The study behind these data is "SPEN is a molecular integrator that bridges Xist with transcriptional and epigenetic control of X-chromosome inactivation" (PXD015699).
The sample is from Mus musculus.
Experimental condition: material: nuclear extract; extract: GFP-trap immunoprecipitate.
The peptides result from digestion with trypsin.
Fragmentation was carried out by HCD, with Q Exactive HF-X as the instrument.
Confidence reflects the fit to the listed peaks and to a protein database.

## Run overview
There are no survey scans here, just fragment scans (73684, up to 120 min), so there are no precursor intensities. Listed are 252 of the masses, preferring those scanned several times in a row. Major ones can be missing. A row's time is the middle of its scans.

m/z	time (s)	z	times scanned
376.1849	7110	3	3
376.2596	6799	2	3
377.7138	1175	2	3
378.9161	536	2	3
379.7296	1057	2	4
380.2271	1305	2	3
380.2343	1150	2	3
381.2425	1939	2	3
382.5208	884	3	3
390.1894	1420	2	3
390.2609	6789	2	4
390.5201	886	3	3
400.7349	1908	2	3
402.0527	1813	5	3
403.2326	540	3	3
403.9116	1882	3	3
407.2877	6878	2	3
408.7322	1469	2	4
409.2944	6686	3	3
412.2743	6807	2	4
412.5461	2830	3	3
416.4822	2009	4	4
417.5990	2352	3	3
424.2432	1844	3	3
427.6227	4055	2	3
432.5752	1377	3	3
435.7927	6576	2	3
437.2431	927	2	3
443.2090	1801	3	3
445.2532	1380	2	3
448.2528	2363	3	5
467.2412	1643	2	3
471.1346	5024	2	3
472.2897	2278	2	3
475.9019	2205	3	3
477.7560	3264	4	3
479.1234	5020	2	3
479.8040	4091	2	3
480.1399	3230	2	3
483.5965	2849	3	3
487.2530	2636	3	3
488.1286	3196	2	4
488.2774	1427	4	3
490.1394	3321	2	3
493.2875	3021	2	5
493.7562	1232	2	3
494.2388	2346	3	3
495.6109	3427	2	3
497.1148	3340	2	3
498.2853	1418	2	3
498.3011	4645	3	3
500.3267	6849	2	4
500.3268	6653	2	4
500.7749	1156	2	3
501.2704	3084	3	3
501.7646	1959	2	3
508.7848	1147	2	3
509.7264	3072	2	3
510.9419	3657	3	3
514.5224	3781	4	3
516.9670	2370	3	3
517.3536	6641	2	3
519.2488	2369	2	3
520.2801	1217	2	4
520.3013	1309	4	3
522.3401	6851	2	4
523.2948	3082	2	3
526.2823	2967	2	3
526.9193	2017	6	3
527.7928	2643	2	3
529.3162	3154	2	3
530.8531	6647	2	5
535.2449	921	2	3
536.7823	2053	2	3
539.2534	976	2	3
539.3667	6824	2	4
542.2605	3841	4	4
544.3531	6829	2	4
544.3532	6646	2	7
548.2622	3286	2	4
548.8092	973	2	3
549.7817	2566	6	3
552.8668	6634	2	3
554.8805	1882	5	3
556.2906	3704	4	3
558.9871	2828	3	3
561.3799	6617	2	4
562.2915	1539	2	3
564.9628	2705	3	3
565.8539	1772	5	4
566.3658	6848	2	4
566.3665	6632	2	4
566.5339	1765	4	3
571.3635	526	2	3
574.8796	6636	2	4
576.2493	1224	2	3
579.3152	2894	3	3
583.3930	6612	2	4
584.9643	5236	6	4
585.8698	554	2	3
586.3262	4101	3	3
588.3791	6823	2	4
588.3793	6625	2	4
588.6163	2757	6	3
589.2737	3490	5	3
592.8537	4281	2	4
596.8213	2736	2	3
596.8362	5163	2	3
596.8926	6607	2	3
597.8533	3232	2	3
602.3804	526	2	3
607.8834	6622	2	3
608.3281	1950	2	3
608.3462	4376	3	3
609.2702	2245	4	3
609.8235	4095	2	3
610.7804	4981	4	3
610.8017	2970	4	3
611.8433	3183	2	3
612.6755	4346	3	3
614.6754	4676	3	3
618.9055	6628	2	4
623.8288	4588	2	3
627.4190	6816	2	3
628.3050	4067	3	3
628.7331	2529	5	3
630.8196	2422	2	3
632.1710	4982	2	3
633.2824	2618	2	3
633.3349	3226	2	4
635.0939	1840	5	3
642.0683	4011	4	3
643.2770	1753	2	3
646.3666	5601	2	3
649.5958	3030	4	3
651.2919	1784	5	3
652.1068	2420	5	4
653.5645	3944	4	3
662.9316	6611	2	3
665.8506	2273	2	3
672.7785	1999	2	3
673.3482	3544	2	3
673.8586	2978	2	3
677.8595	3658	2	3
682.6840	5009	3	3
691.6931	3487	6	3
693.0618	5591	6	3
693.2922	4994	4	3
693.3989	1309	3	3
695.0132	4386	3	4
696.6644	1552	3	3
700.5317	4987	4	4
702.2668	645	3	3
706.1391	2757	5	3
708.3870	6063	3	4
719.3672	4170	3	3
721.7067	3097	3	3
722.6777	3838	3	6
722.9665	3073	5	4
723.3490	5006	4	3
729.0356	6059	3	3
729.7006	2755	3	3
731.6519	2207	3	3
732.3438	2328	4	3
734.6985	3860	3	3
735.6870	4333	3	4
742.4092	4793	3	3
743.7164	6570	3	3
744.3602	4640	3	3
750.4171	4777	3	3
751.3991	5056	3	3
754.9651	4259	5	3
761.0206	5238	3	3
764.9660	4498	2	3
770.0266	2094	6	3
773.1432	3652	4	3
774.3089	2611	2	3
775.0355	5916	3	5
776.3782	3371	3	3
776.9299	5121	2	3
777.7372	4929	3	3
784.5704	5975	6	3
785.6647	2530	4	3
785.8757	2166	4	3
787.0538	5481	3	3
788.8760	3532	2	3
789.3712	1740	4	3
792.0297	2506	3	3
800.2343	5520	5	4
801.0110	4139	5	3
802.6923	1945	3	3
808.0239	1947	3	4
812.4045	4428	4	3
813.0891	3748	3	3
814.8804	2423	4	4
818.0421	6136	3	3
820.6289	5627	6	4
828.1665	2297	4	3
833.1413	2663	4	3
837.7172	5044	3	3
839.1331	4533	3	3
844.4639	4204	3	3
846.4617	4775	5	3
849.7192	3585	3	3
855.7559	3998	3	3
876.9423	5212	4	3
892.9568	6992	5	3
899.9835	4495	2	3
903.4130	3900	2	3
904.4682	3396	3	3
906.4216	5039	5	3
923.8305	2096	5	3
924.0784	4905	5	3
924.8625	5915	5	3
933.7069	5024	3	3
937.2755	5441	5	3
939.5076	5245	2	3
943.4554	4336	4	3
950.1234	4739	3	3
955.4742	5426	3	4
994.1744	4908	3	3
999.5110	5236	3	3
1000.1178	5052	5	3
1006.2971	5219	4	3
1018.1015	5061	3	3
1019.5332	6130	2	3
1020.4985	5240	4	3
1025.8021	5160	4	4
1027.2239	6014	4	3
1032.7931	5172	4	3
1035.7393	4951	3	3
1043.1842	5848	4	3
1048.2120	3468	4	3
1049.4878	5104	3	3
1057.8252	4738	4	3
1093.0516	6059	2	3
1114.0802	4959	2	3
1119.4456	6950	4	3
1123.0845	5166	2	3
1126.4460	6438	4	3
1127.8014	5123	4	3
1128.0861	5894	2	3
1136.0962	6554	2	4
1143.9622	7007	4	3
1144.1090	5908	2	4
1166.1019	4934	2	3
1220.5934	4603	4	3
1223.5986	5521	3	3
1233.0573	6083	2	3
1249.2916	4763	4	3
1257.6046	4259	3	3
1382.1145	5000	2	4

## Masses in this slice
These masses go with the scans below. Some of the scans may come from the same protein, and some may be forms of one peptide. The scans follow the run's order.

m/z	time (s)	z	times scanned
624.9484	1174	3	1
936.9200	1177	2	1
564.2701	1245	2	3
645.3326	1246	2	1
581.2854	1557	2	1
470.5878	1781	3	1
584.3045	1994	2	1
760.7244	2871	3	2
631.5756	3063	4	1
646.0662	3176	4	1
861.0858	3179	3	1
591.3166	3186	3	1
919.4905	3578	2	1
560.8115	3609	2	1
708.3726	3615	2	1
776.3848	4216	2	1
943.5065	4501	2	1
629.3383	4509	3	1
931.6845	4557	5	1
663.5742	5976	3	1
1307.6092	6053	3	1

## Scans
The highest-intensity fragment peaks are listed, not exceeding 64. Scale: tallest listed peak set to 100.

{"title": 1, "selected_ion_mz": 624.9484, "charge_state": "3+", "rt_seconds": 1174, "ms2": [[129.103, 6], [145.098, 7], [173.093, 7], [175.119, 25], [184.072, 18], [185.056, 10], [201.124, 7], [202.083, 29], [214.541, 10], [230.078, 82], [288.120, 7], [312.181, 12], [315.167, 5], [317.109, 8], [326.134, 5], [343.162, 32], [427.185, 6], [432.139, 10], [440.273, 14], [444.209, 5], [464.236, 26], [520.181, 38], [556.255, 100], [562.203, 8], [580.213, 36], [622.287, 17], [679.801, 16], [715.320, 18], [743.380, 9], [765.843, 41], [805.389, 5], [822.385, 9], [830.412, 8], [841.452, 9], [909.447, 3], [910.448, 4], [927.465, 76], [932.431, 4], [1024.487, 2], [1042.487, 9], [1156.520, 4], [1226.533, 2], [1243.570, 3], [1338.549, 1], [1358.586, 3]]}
Possible identities:
1. NDITADSNDPSSTDKHR, almost certain, 99%
Source protein: MKIAA3013 protein (Scaf11, Q6ZPE9)
Annotated peaks: 230.078 (b2), 927.465 (y8), 765.843 (y14 2+), 343.162 (b3), 202.083 (a2), 464.236 (y8 2+), 175.119 (y1), 715.320 (y13 2+), 622.287 (y11 2+), 679.801 (y12 2+), 440.273 (y3), 312.181 (y2), 432.139 (int DSND), 1042.487 (y9), 743.380 (y6), 822.385 (y15 2+), 830.412 (y7), 317.109 (int DSN), 145.098 (int TA-CO), 173.093 (int TA), 288.120 (int TAD), 427.185 (b4-NH3), 326.134 (b3-NH3), 444.209 (b4), 315.167 (a3), 1243.570 (y11), 909.447 (y8-H2O), 1358.586 (y12), 1024.487 (y9-H2O), 1226.533 (y11-NH3)

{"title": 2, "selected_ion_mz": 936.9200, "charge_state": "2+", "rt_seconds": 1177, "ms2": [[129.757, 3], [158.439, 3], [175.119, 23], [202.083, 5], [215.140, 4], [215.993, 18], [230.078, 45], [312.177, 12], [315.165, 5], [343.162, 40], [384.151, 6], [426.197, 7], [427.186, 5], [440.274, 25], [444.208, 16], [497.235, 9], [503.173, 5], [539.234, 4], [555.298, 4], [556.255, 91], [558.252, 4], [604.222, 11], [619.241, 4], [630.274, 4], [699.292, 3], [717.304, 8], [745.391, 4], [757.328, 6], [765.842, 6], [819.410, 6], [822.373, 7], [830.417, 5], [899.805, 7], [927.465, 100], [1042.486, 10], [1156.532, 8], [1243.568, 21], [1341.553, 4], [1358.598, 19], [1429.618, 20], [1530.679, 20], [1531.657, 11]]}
The same neutral mass as scan 1, in a different charge state and at about the same time. The peaks in common include that scan's y3, y7, y8, y9, y11, y12, y14 2+ and y15 2+.
Possible identities:
1. NDITADSNDPSSTDKHR, almost certain, 99%
Source protein: MKIAA3013 protein (Scaf11, Q6ZPE9)
Annotated peaks: 927.465 (y8), 230.078 (b2), 343.162 (b3), 440.274 (y3), 175.119 (y1), 1243.568 (y11), 1429.618 (y13), 1530.679 (y14), 1358.598 (y12), 444.208 (b4), 312.177 (y2), 1042.486 (y9), 497.235 (b5-H2O), 717.304 (b7), 1156.532 (y10), 426.197 (b4-H2O), 822.373 (y15 2+), 765.842 (y14 2+), 757.328 (y14-NH3 2+), 202.083 (a2), 830.417 (y7), 427.186 (b4-NH3), 315.165 (a3), 630.274 (b6), 215.140 (int IT), 1341.553 (y12-NH3), 555.298 (y4), 699.292 (b7-H2O)

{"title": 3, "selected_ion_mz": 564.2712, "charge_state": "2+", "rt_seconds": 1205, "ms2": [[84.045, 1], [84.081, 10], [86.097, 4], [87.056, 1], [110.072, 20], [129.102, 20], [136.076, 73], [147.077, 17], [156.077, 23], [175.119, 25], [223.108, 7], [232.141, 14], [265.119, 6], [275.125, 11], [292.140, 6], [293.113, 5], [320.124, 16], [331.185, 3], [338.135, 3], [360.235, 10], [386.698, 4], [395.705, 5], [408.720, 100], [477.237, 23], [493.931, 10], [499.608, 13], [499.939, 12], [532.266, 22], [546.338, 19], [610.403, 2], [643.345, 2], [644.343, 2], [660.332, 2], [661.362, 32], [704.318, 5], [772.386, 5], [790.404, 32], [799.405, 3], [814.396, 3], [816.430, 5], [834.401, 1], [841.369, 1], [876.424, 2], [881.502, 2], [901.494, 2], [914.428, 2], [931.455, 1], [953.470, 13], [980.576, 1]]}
Possible identities: unassigned

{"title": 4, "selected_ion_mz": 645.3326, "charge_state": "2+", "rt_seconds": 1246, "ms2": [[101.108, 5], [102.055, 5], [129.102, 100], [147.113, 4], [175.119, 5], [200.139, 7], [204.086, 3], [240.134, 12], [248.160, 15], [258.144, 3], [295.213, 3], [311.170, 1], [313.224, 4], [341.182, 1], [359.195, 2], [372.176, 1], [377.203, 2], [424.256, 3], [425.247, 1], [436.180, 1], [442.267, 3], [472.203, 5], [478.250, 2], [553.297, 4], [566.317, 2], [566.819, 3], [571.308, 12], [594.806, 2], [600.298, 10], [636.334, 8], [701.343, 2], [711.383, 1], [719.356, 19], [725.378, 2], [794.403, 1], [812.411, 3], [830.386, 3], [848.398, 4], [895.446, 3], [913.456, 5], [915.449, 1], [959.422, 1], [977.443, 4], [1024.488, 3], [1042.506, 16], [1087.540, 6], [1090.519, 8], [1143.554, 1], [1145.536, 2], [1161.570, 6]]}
Possible identities:
1. KALEEPGSTEKT, almost certain, 99%
Source protein: MKIAA3013 protein (Scaf11, Q6ZPE9)
Annotated peaks: 719.356 (y7), 1042.506 (b10), 248.160 (y2), 240.134 (int EK-H2O), 571.308 (b5), 600.298 (int PGSTEK), 636.334 (precursor-H2O 2+), 1090.519 (y10), 200.139 (b2), 1161.570 (y11), 913.456 (b9), 101.108 (a1), 472.203 (int PGSTE), 102.055 (y1-H2O), 313.224 (b3), 848.398 (y8), 977.443 (y9), 553.297 (b5-H2O), 1024.488 (b10-H2O), 295.213 (b3-H2O), 895.446 (b9-H2O), 812.411 (b8), 442.267 (b4), 424.256 (b4-H2O), 830.386 (y8-H2O), 258.144 (int EK), 359.195 (y3-H2O), 478.250 (y4), 701.343 (y7-H2O), 377.203 (y3), 725.378 (b7), 1143.554 (y11-H2O), 372.176 (int LEE), 794.403 (b8-H2O), 959.422 (y9-H2O)

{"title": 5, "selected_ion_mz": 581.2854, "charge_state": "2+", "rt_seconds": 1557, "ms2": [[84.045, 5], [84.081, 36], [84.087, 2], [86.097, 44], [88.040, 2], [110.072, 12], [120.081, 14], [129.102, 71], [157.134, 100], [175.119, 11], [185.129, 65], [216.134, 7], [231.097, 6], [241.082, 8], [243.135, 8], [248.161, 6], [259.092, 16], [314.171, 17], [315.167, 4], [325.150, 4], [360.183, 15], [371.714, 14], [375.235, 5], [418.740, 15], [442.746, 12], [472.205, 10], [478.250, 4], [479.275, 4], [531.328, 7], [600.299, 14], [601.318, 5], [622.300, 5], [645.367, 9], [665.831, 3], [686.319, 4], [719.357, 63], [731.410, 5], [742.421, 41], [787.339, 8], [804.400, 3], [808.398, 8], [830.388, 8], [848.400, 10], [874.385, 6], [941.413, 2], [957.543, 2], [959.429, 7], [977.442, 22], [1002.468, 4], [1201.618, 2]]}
Against scan 4, the neutral mass is about 128.09 Da lighter. The peaks in common include scan 4's y2, y4, y7, y8 and y9. Shifted by that mass: that scan's b3 to 185.129 (b2 here), b4 to 314.171 (b3 here).
Possible identities:
1. ALEEPGSTEKT, almost certain, 99%
Source protein: MKIAA3013 protein (Scaf11, Q6ZPE9)
Annotated peaks: 157.134 (a2), 185.129 (b2), 719.357 (y7), 86.097 (immonium L/I), 84.081 (immonium K-NH3), 977.442 (y9), 314.171 (b3), 259.092 (int EE), 360.183 (y7 2+), 600.299 (int PGSTEK), 472.205 (int PGSTE), 848.400 (y8), 241.082 (int EE-H2O), 830.388 (y8-H2O), 243.135 (int LE), 959.429 (y9-H2O), 248.161 (y2), 231.097 (int TE), 84.045 (immonium E-H2O), 622.300 (y6), 478.250 (y4)
Looks chimeric with: KGEVEEDSKPNGVLSR, 3+, precursor 581.97. Ions: 175.119 (y1), 315.167 (b3), 375.235 (y3), 531.328 (y5), 645.367 (y6), 742.421 (y7), 874.385 (b8), 957.543 (y9), 1002.468 (b9), 1201.618 (y11)

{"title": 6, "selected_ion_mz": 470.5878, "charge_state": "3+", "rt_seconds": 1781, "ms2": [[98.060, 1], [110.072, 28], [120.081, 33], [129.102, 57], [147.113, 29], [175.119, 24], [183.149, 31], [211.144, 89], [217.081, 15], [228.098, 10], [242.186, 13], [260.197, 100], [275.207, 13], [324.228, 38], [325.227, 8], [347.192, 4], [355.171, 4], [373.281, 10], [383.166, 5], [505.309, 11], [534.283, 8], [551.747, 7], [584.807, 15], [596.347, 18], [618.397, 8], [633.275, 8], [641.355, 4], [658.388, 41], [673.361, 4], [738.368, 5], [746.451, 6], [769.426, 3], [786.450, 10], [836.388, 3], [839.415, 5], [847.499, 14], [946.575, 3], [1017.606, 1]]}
Possible identities:
1. GALTSGHQPSSVLR, highly likely, 90%
Source protein: E3 SUMO-protein ligase PIAS3 (Pias3, O54714)
Annotated peaks: 658.388 (y6), 110.072 (immonium H), 175.119 (y1), 584.807 (y11 2+), 786.450 (y7), 534.283 (y10 2+), 641.355 (y12 2+), 769.426 (y7-NH3)

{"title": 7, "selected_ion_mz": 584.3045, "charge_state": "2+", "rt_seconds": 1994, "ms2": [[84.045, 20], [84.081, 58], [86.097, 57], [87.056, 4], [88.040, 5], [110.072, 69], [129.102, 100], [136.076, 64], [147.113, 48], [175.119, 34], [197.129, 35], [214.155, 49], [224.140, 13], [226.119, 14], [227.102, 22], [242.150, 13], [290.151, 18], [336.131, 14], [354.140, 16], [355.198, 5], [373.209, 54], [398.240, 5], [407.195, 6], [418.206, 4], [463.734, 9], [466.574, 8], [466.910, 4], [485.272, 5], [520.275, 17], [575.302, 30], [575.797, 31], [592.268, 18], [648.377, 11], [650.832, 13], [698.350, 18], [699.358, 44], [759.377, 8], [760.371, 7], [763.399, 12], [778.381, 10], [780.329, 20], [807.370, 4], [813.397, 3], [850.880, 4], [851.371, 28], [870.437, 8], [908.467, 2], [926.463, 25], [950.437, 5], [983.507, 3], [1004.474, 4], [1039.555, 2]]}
Possible identities:
1. QIYDKFPEK, almost certain, 99%
Source protein: Transcriptional enhancer factor TEF-1 (Tead1, P30051) (or a close relative)
Annotated peaks: 129.102 (y1-H2O), 136.076 (immonium Y), 84.081 (immonium K-NH3), 86.097 (immonium L/I), 373.209 (y3), 214.155 (a2), 147.113 (y1), 575.797 (precursor-NH3 2+), 575.302 (precursor-H2O 2+), 926.463 (y7), 227.102 (int PE), 84.045 (immonium E-H2O), 520.275 (y4), 224.140 (b2-H2O), 242.150 (b2), 763.399 (y6), 648.377 (y5), 778.381 (b6-NH3), 463.734 (y7 2+), 407.195 (int YDK), 88.040 (immonium D), 355.198 (y3-H2O), 1004.474 (b8-NH3), 1039.555 (y8)

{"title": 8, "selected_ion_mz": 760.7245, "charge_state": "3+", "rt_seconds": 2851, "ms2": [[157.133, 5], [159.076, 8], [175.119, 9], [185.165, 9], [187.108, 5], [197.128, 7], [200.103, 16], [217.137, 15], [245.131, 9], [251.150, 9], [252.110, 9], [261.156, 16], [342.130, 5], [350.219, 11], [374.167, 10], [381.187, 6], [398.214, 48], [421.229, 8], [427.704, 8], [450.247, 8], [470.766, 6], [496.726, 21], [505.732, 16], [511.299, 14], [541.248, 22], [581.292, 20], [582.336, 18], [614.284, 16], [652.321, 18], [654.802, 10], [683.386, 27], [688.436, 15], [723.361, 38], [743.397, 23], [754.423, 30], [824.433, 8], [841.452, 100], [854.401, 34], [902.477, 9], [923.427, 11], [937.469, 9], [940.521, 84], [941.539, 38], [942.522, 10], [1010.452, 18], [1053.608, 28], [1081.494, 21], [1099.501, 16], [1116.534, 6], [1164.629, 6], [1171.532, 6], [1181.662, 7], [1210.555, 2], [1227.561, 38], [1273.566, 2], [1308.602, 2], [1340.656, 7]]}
Possible identities:
1. ALQHMAAMSSAQIVSATAIHNK, almost certain, 99%
Source protein: Transcriptional enhancer factor TEF-1 (Tead1, P30051)
Annotated peaks: 841.452 (y8), 940.521 (y9), 398.214 (y3), 1227.561 (b12), 723.361 (b7), 854.401 (b8), 754.423 (y7), 1053.608 (y10), 683.386 (y6), 541.248 (b11-H2O 2+), 1081.494 (b11-H2O), 581.292 (b5), 652.321 (b6), 582.336 (y5), 1010.452 (b10-H2O), 261.156 (y2), 505.732 (b10-H2O 2+), 614.284 (b12 2+), 200.103 (int AQ), 1099.501 (b11), 511.299 (y4), 923.427 (b9-H2O), 374.167 (int SSAQ), 251.150 (int IH), 252.110 (int HN), 159.076 (int SA), 427.704 (b8 2+), 450.247 (b4), 824.433 (y8-NH3), 421.229 (y8 2+), 1340.656 (b13), 1181.662 (y11), 381.187 (y3-NH3), 470.766 (y9 2+), 1164.629 (y11-NH3), 157.133 (a2), 187.108 (int VS)

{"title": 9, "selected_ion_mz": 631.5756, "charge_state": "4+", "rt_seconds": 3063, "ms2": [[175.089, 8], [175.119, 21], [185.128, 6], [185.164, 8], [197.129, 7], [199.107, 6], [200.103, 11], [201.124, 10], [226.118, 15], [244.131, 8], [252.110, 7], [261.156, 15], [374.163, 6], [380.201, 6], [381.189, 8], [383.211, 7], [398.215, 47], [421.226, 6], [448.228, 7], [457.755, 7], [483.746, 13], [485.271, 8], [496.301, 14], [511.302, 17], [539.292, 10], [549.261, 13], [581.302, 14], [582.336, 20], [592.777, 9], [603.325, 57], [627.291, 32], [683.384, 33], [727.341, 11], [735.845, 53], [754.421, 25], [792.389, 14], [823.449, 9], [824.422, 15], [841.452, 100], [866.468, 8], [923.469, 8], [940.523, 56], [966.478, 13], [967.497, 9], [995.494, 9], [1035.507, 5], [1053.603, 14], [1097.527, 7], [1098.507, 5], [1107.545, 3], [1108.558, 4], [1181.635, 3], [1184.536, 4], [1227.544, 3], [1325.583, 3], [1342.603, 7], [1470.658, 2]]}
Compared with scan 8, the neutral mass is about 243.12 Da heavier. Shared peaks include scan 8's y4, y5, y6, y7, y8, y8 2+, y9 and y10. Shifted by that mass, divided by the ion's charge: scan 8's b5 to 824.422 (b7 here), b7 to 966.478 (b9 here), b8 to 1097.527 (b10 here), b8 2+ to 549.261 (b10 2+ here), b11 to 1342.603 (b13 here).
Possible identities:
1. DKALQHMAAMSSAQIVSATAIHNK, almost certain, 99%
Source protein: Transcriptional enhancer factor TEF-1 (Tead1, P30051)
Annotated peaks: 841.452 (y8), 940.523 (y9), 735.845 (b14 2+), 398.215 (y3), 683.384 (y6), 627.291 (b12-H2O 2+), 754.421 (y7), 582.336 (y5), 511.302 (y4), 824.422 (b7), 261.156 (y2), 226.118 (b2-H2O), 1053.603 (y10), 792.389 (b15 2+), 483.746 (b9 2+), 966.478 (b9), 549.261 (b10 2+), 727.341 (b14-NH3 2+), 200.103 (int AQ), 539.292 (b5-NH3), 823.449 (y8-H2O), 592.777 (b11 2+), 381.189 (y3-NH3), 244.131 (b2), 252.110 (int HN), 1097.527 (b10), 448.228 (b8 2+), 1342.603 (b13), 421.226 (y8 2+), 185.128 (int AL), 1184.536 (b11), 1325.583 (b13-NH3), 1470.658 (b14)

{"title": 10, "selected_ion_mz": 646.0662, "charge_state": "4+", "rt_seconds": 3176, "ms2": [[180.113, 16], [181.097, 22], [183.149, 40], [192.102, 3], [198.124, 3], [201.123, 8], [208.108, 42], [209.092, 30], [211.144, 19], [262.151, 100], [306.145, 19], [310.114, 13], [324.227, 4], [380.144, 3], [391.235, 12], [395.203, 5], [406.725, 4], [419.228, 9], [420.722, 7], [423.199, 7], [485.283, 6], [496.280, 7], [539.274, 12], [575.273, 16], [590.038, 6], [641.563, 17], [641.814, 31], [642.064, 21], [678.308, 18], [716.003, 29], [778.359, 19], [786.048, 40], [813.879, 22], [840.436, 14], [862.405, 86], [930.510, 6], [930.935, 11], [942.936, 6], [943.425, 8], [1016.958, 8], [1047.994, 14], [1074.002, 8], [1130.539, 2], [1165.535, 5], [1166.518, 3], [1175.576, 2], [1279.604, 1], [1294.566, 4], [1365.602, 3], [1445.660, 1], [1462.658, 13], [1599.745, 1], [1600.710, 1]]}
Possible identities:
1. QPPLLGDHPAEYGEGRGFPSVDSR, highly likely, 90%
Source protein: Heterogeneous nuclear ribonucleoprotein L (Hnrnpl, G5E924)
Annotated peaks: 262.151 (y2), 862.405 (y16 2+), 208.108 (b2-H2O), 786.048 (y22 3+), 183.149 (int PL-CO), 641.814 (precursor-NH3 4+), 209.092 (b2-NH3), 716.003 (y20 3+), 813.879 (y15 2+), 642.064 (precursor-NH3 4+ isotope), 211.144 (int PL), 778.359 (y14 2+), 306.145 (b3-NH3), 678.308 (y19 3+), 641.563 (precursor-H2O 4+), 575.273 (y16 3+), 840.436 (b8-H2O), 310.114 (int GDH), 539.274 (y10 2+), 930.935 (y17 2+), 419.228 (b4-NH3), 1016.958 (y19 2+), 496.280 (int PLLGD), 420.722 (b8-H2O 2+), 423.199 (int LGDH), 324.227 (int PLL), 198.124 (a2)

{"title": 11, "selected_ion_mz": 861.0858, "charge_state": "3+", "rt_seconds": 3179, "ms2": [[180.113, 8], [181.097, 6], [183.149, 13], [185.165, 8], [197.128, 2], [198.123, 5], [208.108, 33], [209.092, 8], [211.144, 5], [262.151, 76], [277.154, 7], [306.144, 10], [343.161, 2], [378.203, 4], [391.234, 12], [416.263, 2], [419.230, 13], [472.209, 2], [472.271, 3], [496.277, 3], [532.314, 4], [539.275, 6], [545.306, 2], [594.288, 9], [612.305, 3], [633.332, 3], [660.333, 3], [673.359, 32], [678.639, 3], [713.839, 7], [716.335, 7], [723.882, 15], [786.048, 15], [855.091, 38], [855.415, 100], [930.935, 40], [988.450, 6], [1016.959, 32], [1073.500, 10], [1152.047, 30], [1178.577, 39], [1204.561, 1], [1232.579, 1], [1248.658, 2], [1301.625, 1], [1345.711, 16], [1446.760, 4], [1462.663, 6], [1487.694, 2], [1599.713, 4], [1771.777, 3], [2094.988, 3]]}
Same neutral mass as scan 10, in a different charge state and at about the same time. Recurring here: scan 10's y2, y10 2+, y17 2+, y19 2+ and y22 3+.
Possible identities:
1. QPPLLGDHPAEYGEGRGFPSVDSR, highly likely, 90%
Source protein: Heterogeneous nuclear ribonucleoprotein L (Hnrnpl, G5E924)
Annotated peaks: 855.415 (precursor-NH3 3+), 262.151 (y2), 930.935 (y17 2+), 1178.577 (y22 2+), 208.108 (b2-H2O), 1016.959 (y19 2+), 1152.047 (b22-NH3 2+), 786.048 (y22 3+), 183.149 (int PL-CO), 419.230 (b4-NH3), 306.144 (b3-NH3), 1073.500 (y20 2+), 209.092 (b2-NH3), 713.839 (y13 2+), 539.275 (y10 2+), 988.450 (y18 2+), 211.144 (int PL), 198.123 (a2), 532.314 (b5-NH3), 660.333 (y6), 496.277 (int PLLGD), 633.332 (int PLLGDH), 1301.625 (b12-NH3)

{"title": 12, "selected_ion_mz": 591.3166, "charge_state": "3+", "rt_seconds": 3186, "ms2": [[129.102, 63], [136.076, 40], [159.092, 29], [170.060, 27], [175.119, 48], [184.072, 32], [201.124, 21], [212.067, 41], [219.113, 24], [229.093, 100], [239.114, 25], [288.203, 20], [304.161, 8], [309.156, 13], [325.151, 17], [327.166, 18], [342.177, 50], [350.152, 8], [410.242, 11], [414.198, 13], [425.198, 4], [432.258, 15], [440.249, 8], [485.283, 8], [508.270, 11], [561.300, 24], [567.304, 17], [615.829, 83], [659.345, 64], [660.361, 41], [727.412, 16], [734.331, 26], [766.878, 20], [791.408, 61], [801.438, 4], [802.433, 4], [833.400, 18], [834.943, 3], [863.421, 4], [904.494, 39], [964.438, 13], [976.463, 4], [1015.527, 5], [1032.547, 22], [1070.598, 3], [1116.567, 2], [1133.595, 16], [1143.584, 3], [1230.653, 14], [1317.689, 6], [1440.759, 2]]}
Possible identities:
1. NNLLSPTQIMVEKER, almost certain, 99%
Source protein: RCC1 and BTB domain-containing protein 1 (Rcbtb1, Q6NXM2)
Annotated peaks: 229.093 (b2), 615.829 (y10 2+), 659.345 (y11 2+), 791.408 (y6), 342.177 (b3), 175.119 (y1), 660.361 (y5), 212.067 (b2-NH3), 904.494 (y7), 561.300 (y4), 1032.547 (y8), 201.124 (int LS), 327.166 (int PTQ), 567.304 (y9 2+), 325.151 (b3-NH3), 1133.595 (y9), 432.258 (y3), 1230.653 (y10), 414.198 (int SPTQ), 309.156 (int PTQ-H2O), 508.270 (y8-NH3 2+), 440.249 (int PTQI), 304.161 (y2), 1317.689 (y11), 1015.527 (y8-NH3), 1116.567 (y9-NH3)
Looks chimeric with: AFMVTDDDIR, 2+, precursor 591.78. Ions: 219.113 (b2), 288.203 (y2), 350.152 (b3), 734.331 (y6), 833.400 (y7), 964.438 (y8)

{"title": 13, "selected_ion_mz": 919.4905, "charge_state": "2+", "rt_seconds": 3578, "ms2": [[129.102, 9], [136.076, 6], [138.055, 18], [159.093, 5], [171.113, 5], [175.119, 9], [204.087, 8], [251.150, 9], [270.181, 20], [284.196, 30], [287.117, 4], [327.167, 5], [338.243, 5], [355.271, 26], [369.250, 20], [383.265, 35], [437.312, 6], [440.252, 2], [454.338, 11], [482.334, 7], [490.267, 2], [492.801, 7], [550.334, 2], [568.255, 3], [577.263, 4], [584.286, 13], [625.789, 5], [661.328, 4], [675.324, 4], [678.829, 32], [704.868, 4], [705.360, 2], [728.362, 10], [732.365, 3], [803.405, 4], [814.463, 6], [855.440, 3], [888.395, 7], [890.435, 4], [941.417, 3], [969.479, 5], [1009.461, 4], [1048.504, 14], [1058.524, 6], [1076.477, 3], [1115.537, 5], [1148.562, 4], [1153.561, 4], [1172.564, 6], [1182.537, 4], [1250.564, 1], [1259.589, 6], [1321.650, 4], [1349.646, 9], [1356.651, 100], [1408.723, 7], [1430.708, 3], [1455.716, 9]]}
Possible identities:
1. LGLVVPSGGPASANQSIDR, almost certain, 99%
Source protein: Zinc finger and BTB domain containing 21 (Zbtb21, E9Q444)
Annotated peaks: 1356.651 (y14), 383.265 (b4), 678.829 (y14 2+), 284.196 (b3), 355.271 (a4), 270.181 (int GLV), 369.250 (int GLVV), 454.338 (a5), 728.362 (y15 2+), 1455.716 (y15), 175.119 (y1), 482.334 (b5), 1259.589 (y13), 1058.524 (y10), 1172.564 (y12), 171.113 (b2), 327.167 (int PASA), 1115.537 (y11), 803.405 (y7), 890.435 (y8), 732.365 (y6), 490.267 (y4)

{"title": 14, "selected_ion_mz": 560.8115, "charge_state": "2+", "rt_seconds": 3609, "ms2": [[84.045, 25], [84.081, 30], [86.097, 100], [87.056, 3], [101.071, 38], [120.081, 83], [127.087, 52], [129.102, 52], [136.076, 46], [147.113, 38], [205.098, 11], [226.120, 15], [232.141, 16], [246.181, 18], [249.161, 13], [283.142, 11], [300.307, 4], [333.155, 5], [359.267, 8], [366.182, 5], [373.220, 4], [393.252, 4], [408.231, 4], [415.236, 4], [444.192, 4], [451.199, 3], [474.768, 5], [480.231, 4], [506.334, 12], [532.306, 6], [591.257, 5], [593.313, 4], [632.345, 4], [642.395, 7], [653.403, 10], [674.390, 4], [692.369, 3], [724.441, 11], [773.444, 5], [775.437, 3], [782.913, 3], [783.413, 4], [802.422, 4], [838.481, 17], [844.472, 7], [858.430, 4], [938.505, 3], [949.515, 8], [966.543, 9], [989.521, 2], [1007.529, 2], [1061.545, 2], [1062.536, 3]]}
Possible identities:
1. GPQNAFFLVK, almost certain, 99%
Source protein: Transcriptional enhancer factor TEF-1 (Tead1, P30051)
Annotated peaks: 86.097 (immonium L/I), 120.081 (immonium F), 127.087 (a2), 129.102 (y1-H2O), 101.071 (immonium Q), 147.113 (y1), 84.081 (immonium K-NH3), 84.045 (immonium Q-NH3), 246.181 (y2), 838.481 (y7), 226.120 (int PQ), 506.334 (y4), 724.441 (y6), 283.142 (b3), 653.403 (y5), 966.543 (y8), 949.515 (y8-NH3), 359.267 (y3), 532.306 (y9 2+), 333.155 (int NAF), 366.182 (int AFF), 408.231 (int FFL), 451.199 (b5-NH3), 87.056 (immonium N)

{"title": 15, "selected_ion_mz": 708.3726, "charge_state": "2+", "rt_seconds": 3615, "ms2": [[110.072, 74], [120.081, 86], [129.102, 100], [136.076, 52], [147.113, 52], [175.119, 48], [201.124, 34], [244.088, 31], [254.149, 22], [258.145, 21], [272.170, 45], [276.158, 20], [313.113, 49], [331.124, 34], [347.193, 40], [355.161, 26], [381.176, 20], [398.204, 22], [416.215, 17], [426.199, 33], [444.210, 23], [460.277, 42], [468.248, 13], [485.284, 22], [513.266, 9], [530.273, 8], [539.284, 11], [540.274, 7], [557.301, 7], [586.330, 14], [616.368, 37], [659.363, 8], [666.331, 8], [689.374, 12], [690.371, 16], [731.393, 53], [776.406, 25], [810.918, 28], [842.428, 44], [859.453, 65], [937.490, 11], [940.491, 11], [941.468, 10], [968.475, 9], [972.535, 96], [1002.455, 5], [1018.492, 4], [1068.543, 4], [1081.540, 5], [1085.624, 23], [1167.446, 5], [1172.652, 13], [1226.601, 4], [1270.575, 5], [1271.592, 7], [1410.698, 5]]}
Possible identities:
1. GDASLLQDGVLAEK, almost certain, 99%
Source protein: PHD finger protein 12 (Phf12, Q5SPL2)
Annotated peaks: 129.102 (y1-H2O), 972.535 (y9), 859.453 (y8), 731.393 (y7), 147.113 (y1), 313.113 (b4-H2O), 842.428 (y8-NH3), 460.277 (y4), 347.193 (y3), 616.368 (y6), 331.124 (b4), 201.124 (int SL), 426.199 (b5-H2O), 444.210 (b5), 1085.624 (y10), 258.145 (y2-H2O), 276.158 (y2), 416.215 (a5), 1172.652 (y11), 539.284 (b6-H2O)

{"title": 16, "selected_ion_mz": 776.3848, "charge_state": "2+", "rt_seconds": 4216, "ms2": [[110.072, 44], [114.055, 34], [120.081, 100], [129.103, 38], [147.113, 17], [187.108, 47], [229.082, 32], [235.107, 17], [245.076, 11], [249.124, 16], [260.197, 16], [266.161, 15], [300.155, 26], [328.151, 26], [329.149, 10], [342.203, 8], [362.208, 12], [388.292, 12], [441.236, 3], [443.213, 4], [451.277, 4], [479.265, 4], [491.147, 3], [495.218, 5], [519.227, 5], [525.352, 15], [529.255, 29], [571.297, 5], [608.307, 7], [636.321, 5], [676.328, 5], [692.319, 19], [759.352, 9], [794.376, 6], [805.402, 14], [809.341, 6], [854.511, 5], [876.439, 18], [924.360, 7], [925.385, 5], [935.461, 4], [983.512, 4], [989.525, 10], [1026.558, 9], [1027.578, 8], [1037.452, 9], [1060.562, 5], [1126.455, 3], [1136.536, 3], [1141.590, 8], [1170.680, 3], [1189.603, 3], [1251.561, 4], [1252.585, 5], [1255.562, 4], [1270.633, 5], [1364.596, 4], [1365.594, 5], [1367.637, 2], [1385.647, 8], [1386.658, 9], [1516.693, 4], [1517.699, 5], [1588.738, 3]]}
Possible identities:
1. SFQEALAIYPPCGR, almost certain, 99%
Source protein: Transcriptional enhancer factor TEF-1 (Tead1, P30051) (or a close relative)
Annotated peaks: 120.081 (immonium F), 529.255 (y5), 692.319 (y6), 876.439 (y8), 235.107 (b2), 805.402 (y7), 989.525 (y9), 1060.562 (y10), 676.328 (b6), 1189.603 (y11)

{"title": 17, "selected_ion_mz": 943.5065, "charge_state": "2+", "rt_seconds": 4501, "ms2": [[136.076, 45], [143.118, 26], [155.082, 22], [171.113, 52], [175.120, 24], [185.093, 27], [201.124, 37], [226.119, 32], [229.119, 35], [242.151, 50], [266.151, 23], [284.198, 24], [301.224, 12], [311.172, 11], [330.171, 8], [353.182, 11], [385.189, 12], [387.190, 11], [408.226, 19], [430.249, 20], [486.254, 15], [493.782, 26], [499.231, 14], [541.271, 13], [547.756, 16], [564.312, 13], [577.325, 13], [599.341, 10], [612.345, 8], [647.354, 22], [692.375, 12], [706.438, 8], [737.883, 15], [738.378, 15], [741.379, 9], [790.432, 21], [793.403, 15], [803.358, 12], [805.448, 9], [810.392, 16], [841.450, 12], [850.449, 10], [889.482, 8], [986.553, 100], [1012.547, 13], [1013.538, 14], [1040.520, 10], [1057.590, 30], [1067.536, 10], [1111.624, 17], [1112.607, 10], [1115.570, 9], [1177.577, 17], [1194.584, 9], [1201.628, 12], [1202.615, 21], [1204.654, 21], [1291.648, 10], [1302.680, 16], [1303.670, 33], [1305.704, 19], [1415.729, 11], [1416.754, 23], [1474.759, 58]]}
Possible identities:
1. AVLQPSINEEIQGVFNK, almost certain, 99%
Source protein: Deoxynucleotidyltransferase terminal-interacting protein 1 (Dnttip1, Q99LB0)
Annotated peaks: 1474.759 (y13), 171.113 (b2), 143.118 (a2), 284.198 (b3), 408.226 (y3), 738.378 (y13 2+ isotope), 793.403 (y14-NH3 2+), 737.883 (y13 2+), 564.312 (y5), 692.375 (y6)

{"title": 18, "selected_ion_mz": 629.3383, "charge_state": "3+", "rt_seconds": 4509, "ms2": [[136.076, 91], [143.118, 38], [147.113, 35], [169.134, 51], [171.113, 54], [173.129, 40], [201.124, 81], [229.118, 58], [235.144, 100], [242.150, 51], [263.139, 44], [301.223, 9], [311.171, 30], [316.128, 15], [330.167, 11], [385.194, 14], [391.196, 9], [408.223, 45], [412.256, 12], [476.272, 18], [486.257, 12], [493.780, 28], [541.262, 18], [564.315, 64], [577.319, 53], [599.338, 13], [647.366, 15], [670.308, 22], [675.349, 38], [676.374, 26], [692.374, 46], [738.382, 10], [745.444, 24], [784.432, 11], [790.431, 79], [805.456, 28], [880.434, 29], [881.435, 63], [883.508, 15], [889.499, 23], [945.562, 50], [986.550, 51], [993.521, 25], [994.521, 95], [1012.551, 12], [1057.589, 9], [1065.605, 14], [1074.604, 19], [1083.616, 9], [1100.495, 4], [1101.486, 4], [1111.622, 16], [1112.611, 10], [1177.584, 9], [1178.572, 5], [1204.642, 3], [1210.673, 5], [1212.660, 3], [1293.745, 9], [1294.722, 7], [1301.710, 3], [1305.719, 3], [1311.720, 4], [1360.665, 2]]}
The same neutral mass as scan 17, at another charge and at about the same time. Shared peaks include scan 17's b2, y3, y5 and y6.
Possible identities:
1. AVLQPSINEEIQGVFNK, almost certain, 99%
Source protein: Deoxynucleotidyltransferase terminal-interacting protein 1 (Dnttip1, Q99LB0)
Annotated peaks: 564.315 (y5), 171.113 (b2), 692.374 (y6), 408.223 (y3), 143.118 (a2), 675.349 (y6-NH3), 147.113 (y1), 805.456 (y7), 670.308 (int PSINEE), 541.262 (int PSINE), 412.256 (b4), 391.196 (y3-NH3), 1177.584 (y10), 1360.665 (y12-NH3)
Looks chimeric with: VETGVLKPGMVVTFAPVNVTTEVK, 4+, precursor 629.60. Ions: 229.118 (b2), 330.167 (b3), 476.272 (y4), 486.257 (b5), 577.319 (y5), 599.338 (b6), 790.431 (y7), 889.499 (y8), 986.550 (y9), 1012.551 (b10), 1057.589 (y10), 1111.622 (b11)

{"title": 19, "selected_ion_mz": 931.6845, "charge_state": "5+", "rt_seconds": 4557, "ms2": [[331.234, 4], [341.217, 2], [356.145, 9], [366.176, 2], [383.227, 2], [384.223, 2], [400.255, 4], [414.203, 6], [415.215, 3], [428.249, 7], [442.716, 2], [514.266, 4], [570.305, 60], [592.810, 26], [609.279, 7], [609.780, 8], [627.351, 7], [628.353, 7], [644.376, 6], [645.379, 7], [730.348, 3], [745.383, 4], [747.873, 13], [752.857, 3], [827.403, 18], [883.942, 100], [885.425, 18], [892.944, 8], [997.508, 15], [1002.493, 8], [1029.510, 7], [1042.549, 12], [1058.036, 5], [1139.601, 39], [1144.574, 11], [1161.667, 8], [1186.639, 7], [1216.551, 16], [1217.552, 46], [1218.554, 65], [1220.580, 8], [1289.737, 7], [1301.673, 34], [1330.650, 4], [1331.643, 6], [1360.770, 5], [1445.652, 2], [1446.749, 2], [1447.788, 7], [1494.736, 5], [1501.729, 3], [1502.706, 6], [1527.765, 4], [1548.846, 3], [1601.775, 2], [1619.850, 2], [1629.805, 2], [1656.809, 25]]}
Possible identities: no peptide assigned
Part of the spectrum fits: VSIPERYVELDPEEPPSLEELQAR, 3+, precursor 932.47. Ions: 745.383 (y6), 1042.549 (y9), 1139.601 (y10), 1186.639 (b10), 1301.673 (b11), 1494.736 (y13), 1527.765 (b13), 1656.809 (b14)

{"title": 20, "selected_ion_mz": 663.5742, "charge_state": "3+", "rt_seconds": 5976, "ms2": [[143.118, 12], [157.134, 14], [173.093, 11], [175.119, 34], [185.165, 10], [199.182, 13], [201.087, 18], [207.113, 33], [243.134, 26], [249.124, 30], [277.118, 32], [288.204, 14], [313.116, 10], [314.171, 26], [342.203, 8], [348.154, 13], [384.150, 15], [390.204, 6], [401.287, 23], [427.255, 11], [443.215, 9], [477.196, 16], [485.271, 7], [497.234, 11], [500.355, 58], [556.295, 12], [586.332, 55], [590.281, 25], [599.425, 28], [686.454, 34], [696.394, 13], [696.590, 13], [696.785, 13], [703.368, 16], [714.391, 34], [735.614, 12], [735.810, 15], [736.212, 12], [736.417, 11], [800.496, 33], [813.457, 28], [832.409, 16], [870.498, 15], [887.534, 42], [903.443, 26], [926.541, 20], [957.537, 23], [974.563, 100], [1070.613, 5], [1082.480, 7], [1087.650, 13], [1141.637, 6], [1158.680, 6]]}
Possible identities: none found
Part of the spectrum fits: FEAEILEAISSNSVVIIR, 3+, precursor 664.03. Ions: 175.119 (y1), 277.118 (b2), 288.204 (y2), 348.154 (b3), 401.287 (y3), 477.196 (b4), 500.355 (y4), 590.281 (b5), 599.425 (y5), 686.454 (y6), 703.368 (b6), 800.496 (y7), 832.409 (b7), 887.534 (y8), 903.443 (b8), 974.563 (y9), 1087.650 (y10), 1158.680 (y11)

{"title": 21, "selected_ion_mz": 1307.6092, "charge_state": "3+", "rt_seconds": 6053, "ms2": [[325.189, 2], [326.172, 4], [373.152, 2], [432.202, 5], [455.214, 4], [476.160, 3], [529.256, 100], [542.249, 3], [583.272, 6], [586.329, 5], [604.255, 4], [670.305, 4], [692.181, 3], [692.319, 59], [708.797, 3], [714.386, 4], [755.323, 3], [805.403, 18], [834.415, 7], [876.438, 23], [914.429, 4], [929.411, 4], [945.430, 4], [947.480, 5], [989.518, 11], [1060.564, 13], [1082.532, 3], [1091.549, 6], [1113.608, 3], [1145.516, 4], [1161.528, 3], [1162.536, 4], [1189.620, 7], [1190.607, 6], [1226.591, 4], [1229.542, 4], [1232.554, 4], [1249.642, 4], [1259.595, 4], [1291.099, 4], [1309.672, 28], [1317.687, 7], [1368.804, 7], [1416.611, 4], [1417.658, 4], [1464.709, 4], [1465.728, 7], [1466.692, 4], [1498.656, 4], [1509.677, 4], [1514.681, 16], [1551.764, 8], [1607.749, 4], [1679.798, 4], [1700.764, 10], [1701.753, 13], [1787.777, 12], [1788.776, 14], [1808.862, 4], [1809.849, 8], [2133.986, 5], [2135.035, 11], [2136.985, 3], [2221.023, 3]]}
Compared with scan 16, this peptide measures about 2369.05 Da heavier. Shared peaks include scan 16's y5, y6, y7, y8, y9, y10 and y11.
Possible identities:
1. SDSADKPIDNDAEGVWSPDIEQSFQEALAIYPPCGR, highly likely, 90%
Source protein: Transcriptional enhancer factor TEF-1 (Tead1, P30051)
Annotated peaks: 529.256 (y5), 692.319 (y6), 876.438 (y8), 805.403 (y7), 1514.681 (b15), 1788.776 (b17 isotope), 1701.753 (b16 isotope), 1060.564 (y10), 1787.777 (b17), 989.518 (y9), 1700.764 (b16), 1551.764 (y14), 1189.620 (y11), 1317.687 (y12), 583.272 (int PDIEQ), 2133.986 (y19), 432.202 (y4), 1464.709 (y13), 1808.862 (y16), 1229.542 (b12), 670.305 (int PDIEQS), 929.411 (b9), 604.255 (b6), 326.172 (int PID), 455.214 (int PDIE), 1679.798 (y15), 2221.023 (y20), 476.160 (b5)

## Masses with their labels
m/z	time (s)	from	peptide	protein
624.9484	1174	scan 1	NDITADSNDPSSTDKHR	Scaf11
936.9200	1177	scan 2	NDITADSNDPSSTDKHR	Scaf11
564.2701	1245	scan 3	unlabelled	-
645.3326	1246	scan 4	KALEEPGSTEKT	Scaf11
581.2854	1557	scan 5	ALEEPGSTEKT	Scaf11
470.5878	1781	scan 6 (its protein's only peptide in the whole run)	GALTSGHQPSSVLR	Pias3 (rests on one peptide)
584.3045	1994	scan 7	QIYDKFPEK	Tead1 (or a close relative)
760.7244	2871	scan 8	ALQHMAAMSSAQIVSATAIHNK	Tead1
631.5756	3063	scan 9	DKALQHMAAMSSAQIVSATAIHNK	Tead1
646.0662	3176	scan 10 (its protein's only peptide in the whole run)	QPPLLGDHPAEYGEGRGFPSVDSR	Hnrnpl (rests on one peptide)
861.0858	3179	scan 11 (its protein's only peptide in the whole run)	QPPLLGDHPAEYGEGRGFPSVDSR	Hnrnpl (rests on one peptide)
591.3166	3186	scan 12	NNLLSPTQIMVEKER	Rcbtb1
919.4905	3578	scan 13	LGLVVPSGGPASANQSIDR	Zbtb21
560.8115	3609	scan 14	GPQNAFFLVK	Tead1
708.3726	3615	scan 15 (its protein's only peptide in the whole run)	GDASLLQDGVLAEK	Phf12 (rests on one peptide)
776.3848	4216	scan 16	SFQEALAIYPPCGR	Tead1 (or a close relative)
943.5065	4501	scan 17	AVLQPSINEEIQGVFNK	Dnttip1
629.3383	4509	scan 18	AVLQPSINEEIQGVFNK	Dnttip1
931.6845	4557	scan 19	unlabelled	-
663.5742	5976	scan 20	unlabelled	-
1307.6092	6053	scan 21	SDSADKPIDNDAEGVWSPDIEQSFQEALAIYPPCGR	Tead1

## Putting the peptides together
- Scans 1, 2, 4 and 5: 3 peptides of MKIAA3013 protein (Scaf11, Q6ZPE9). These scans cover residues 1053-1069 and 1450-1461 of its 1461 residues.
- Scans 7, 8, 9, 14, 16 and 21: 6 peptides of Transcriptional enhancer factor TEF-1 (Tead1, P30051). These scans cover residues 20-55, 116-139, 261-269 and 280-289 of its 426 residues. 2 of the peptides could also come from a close relative.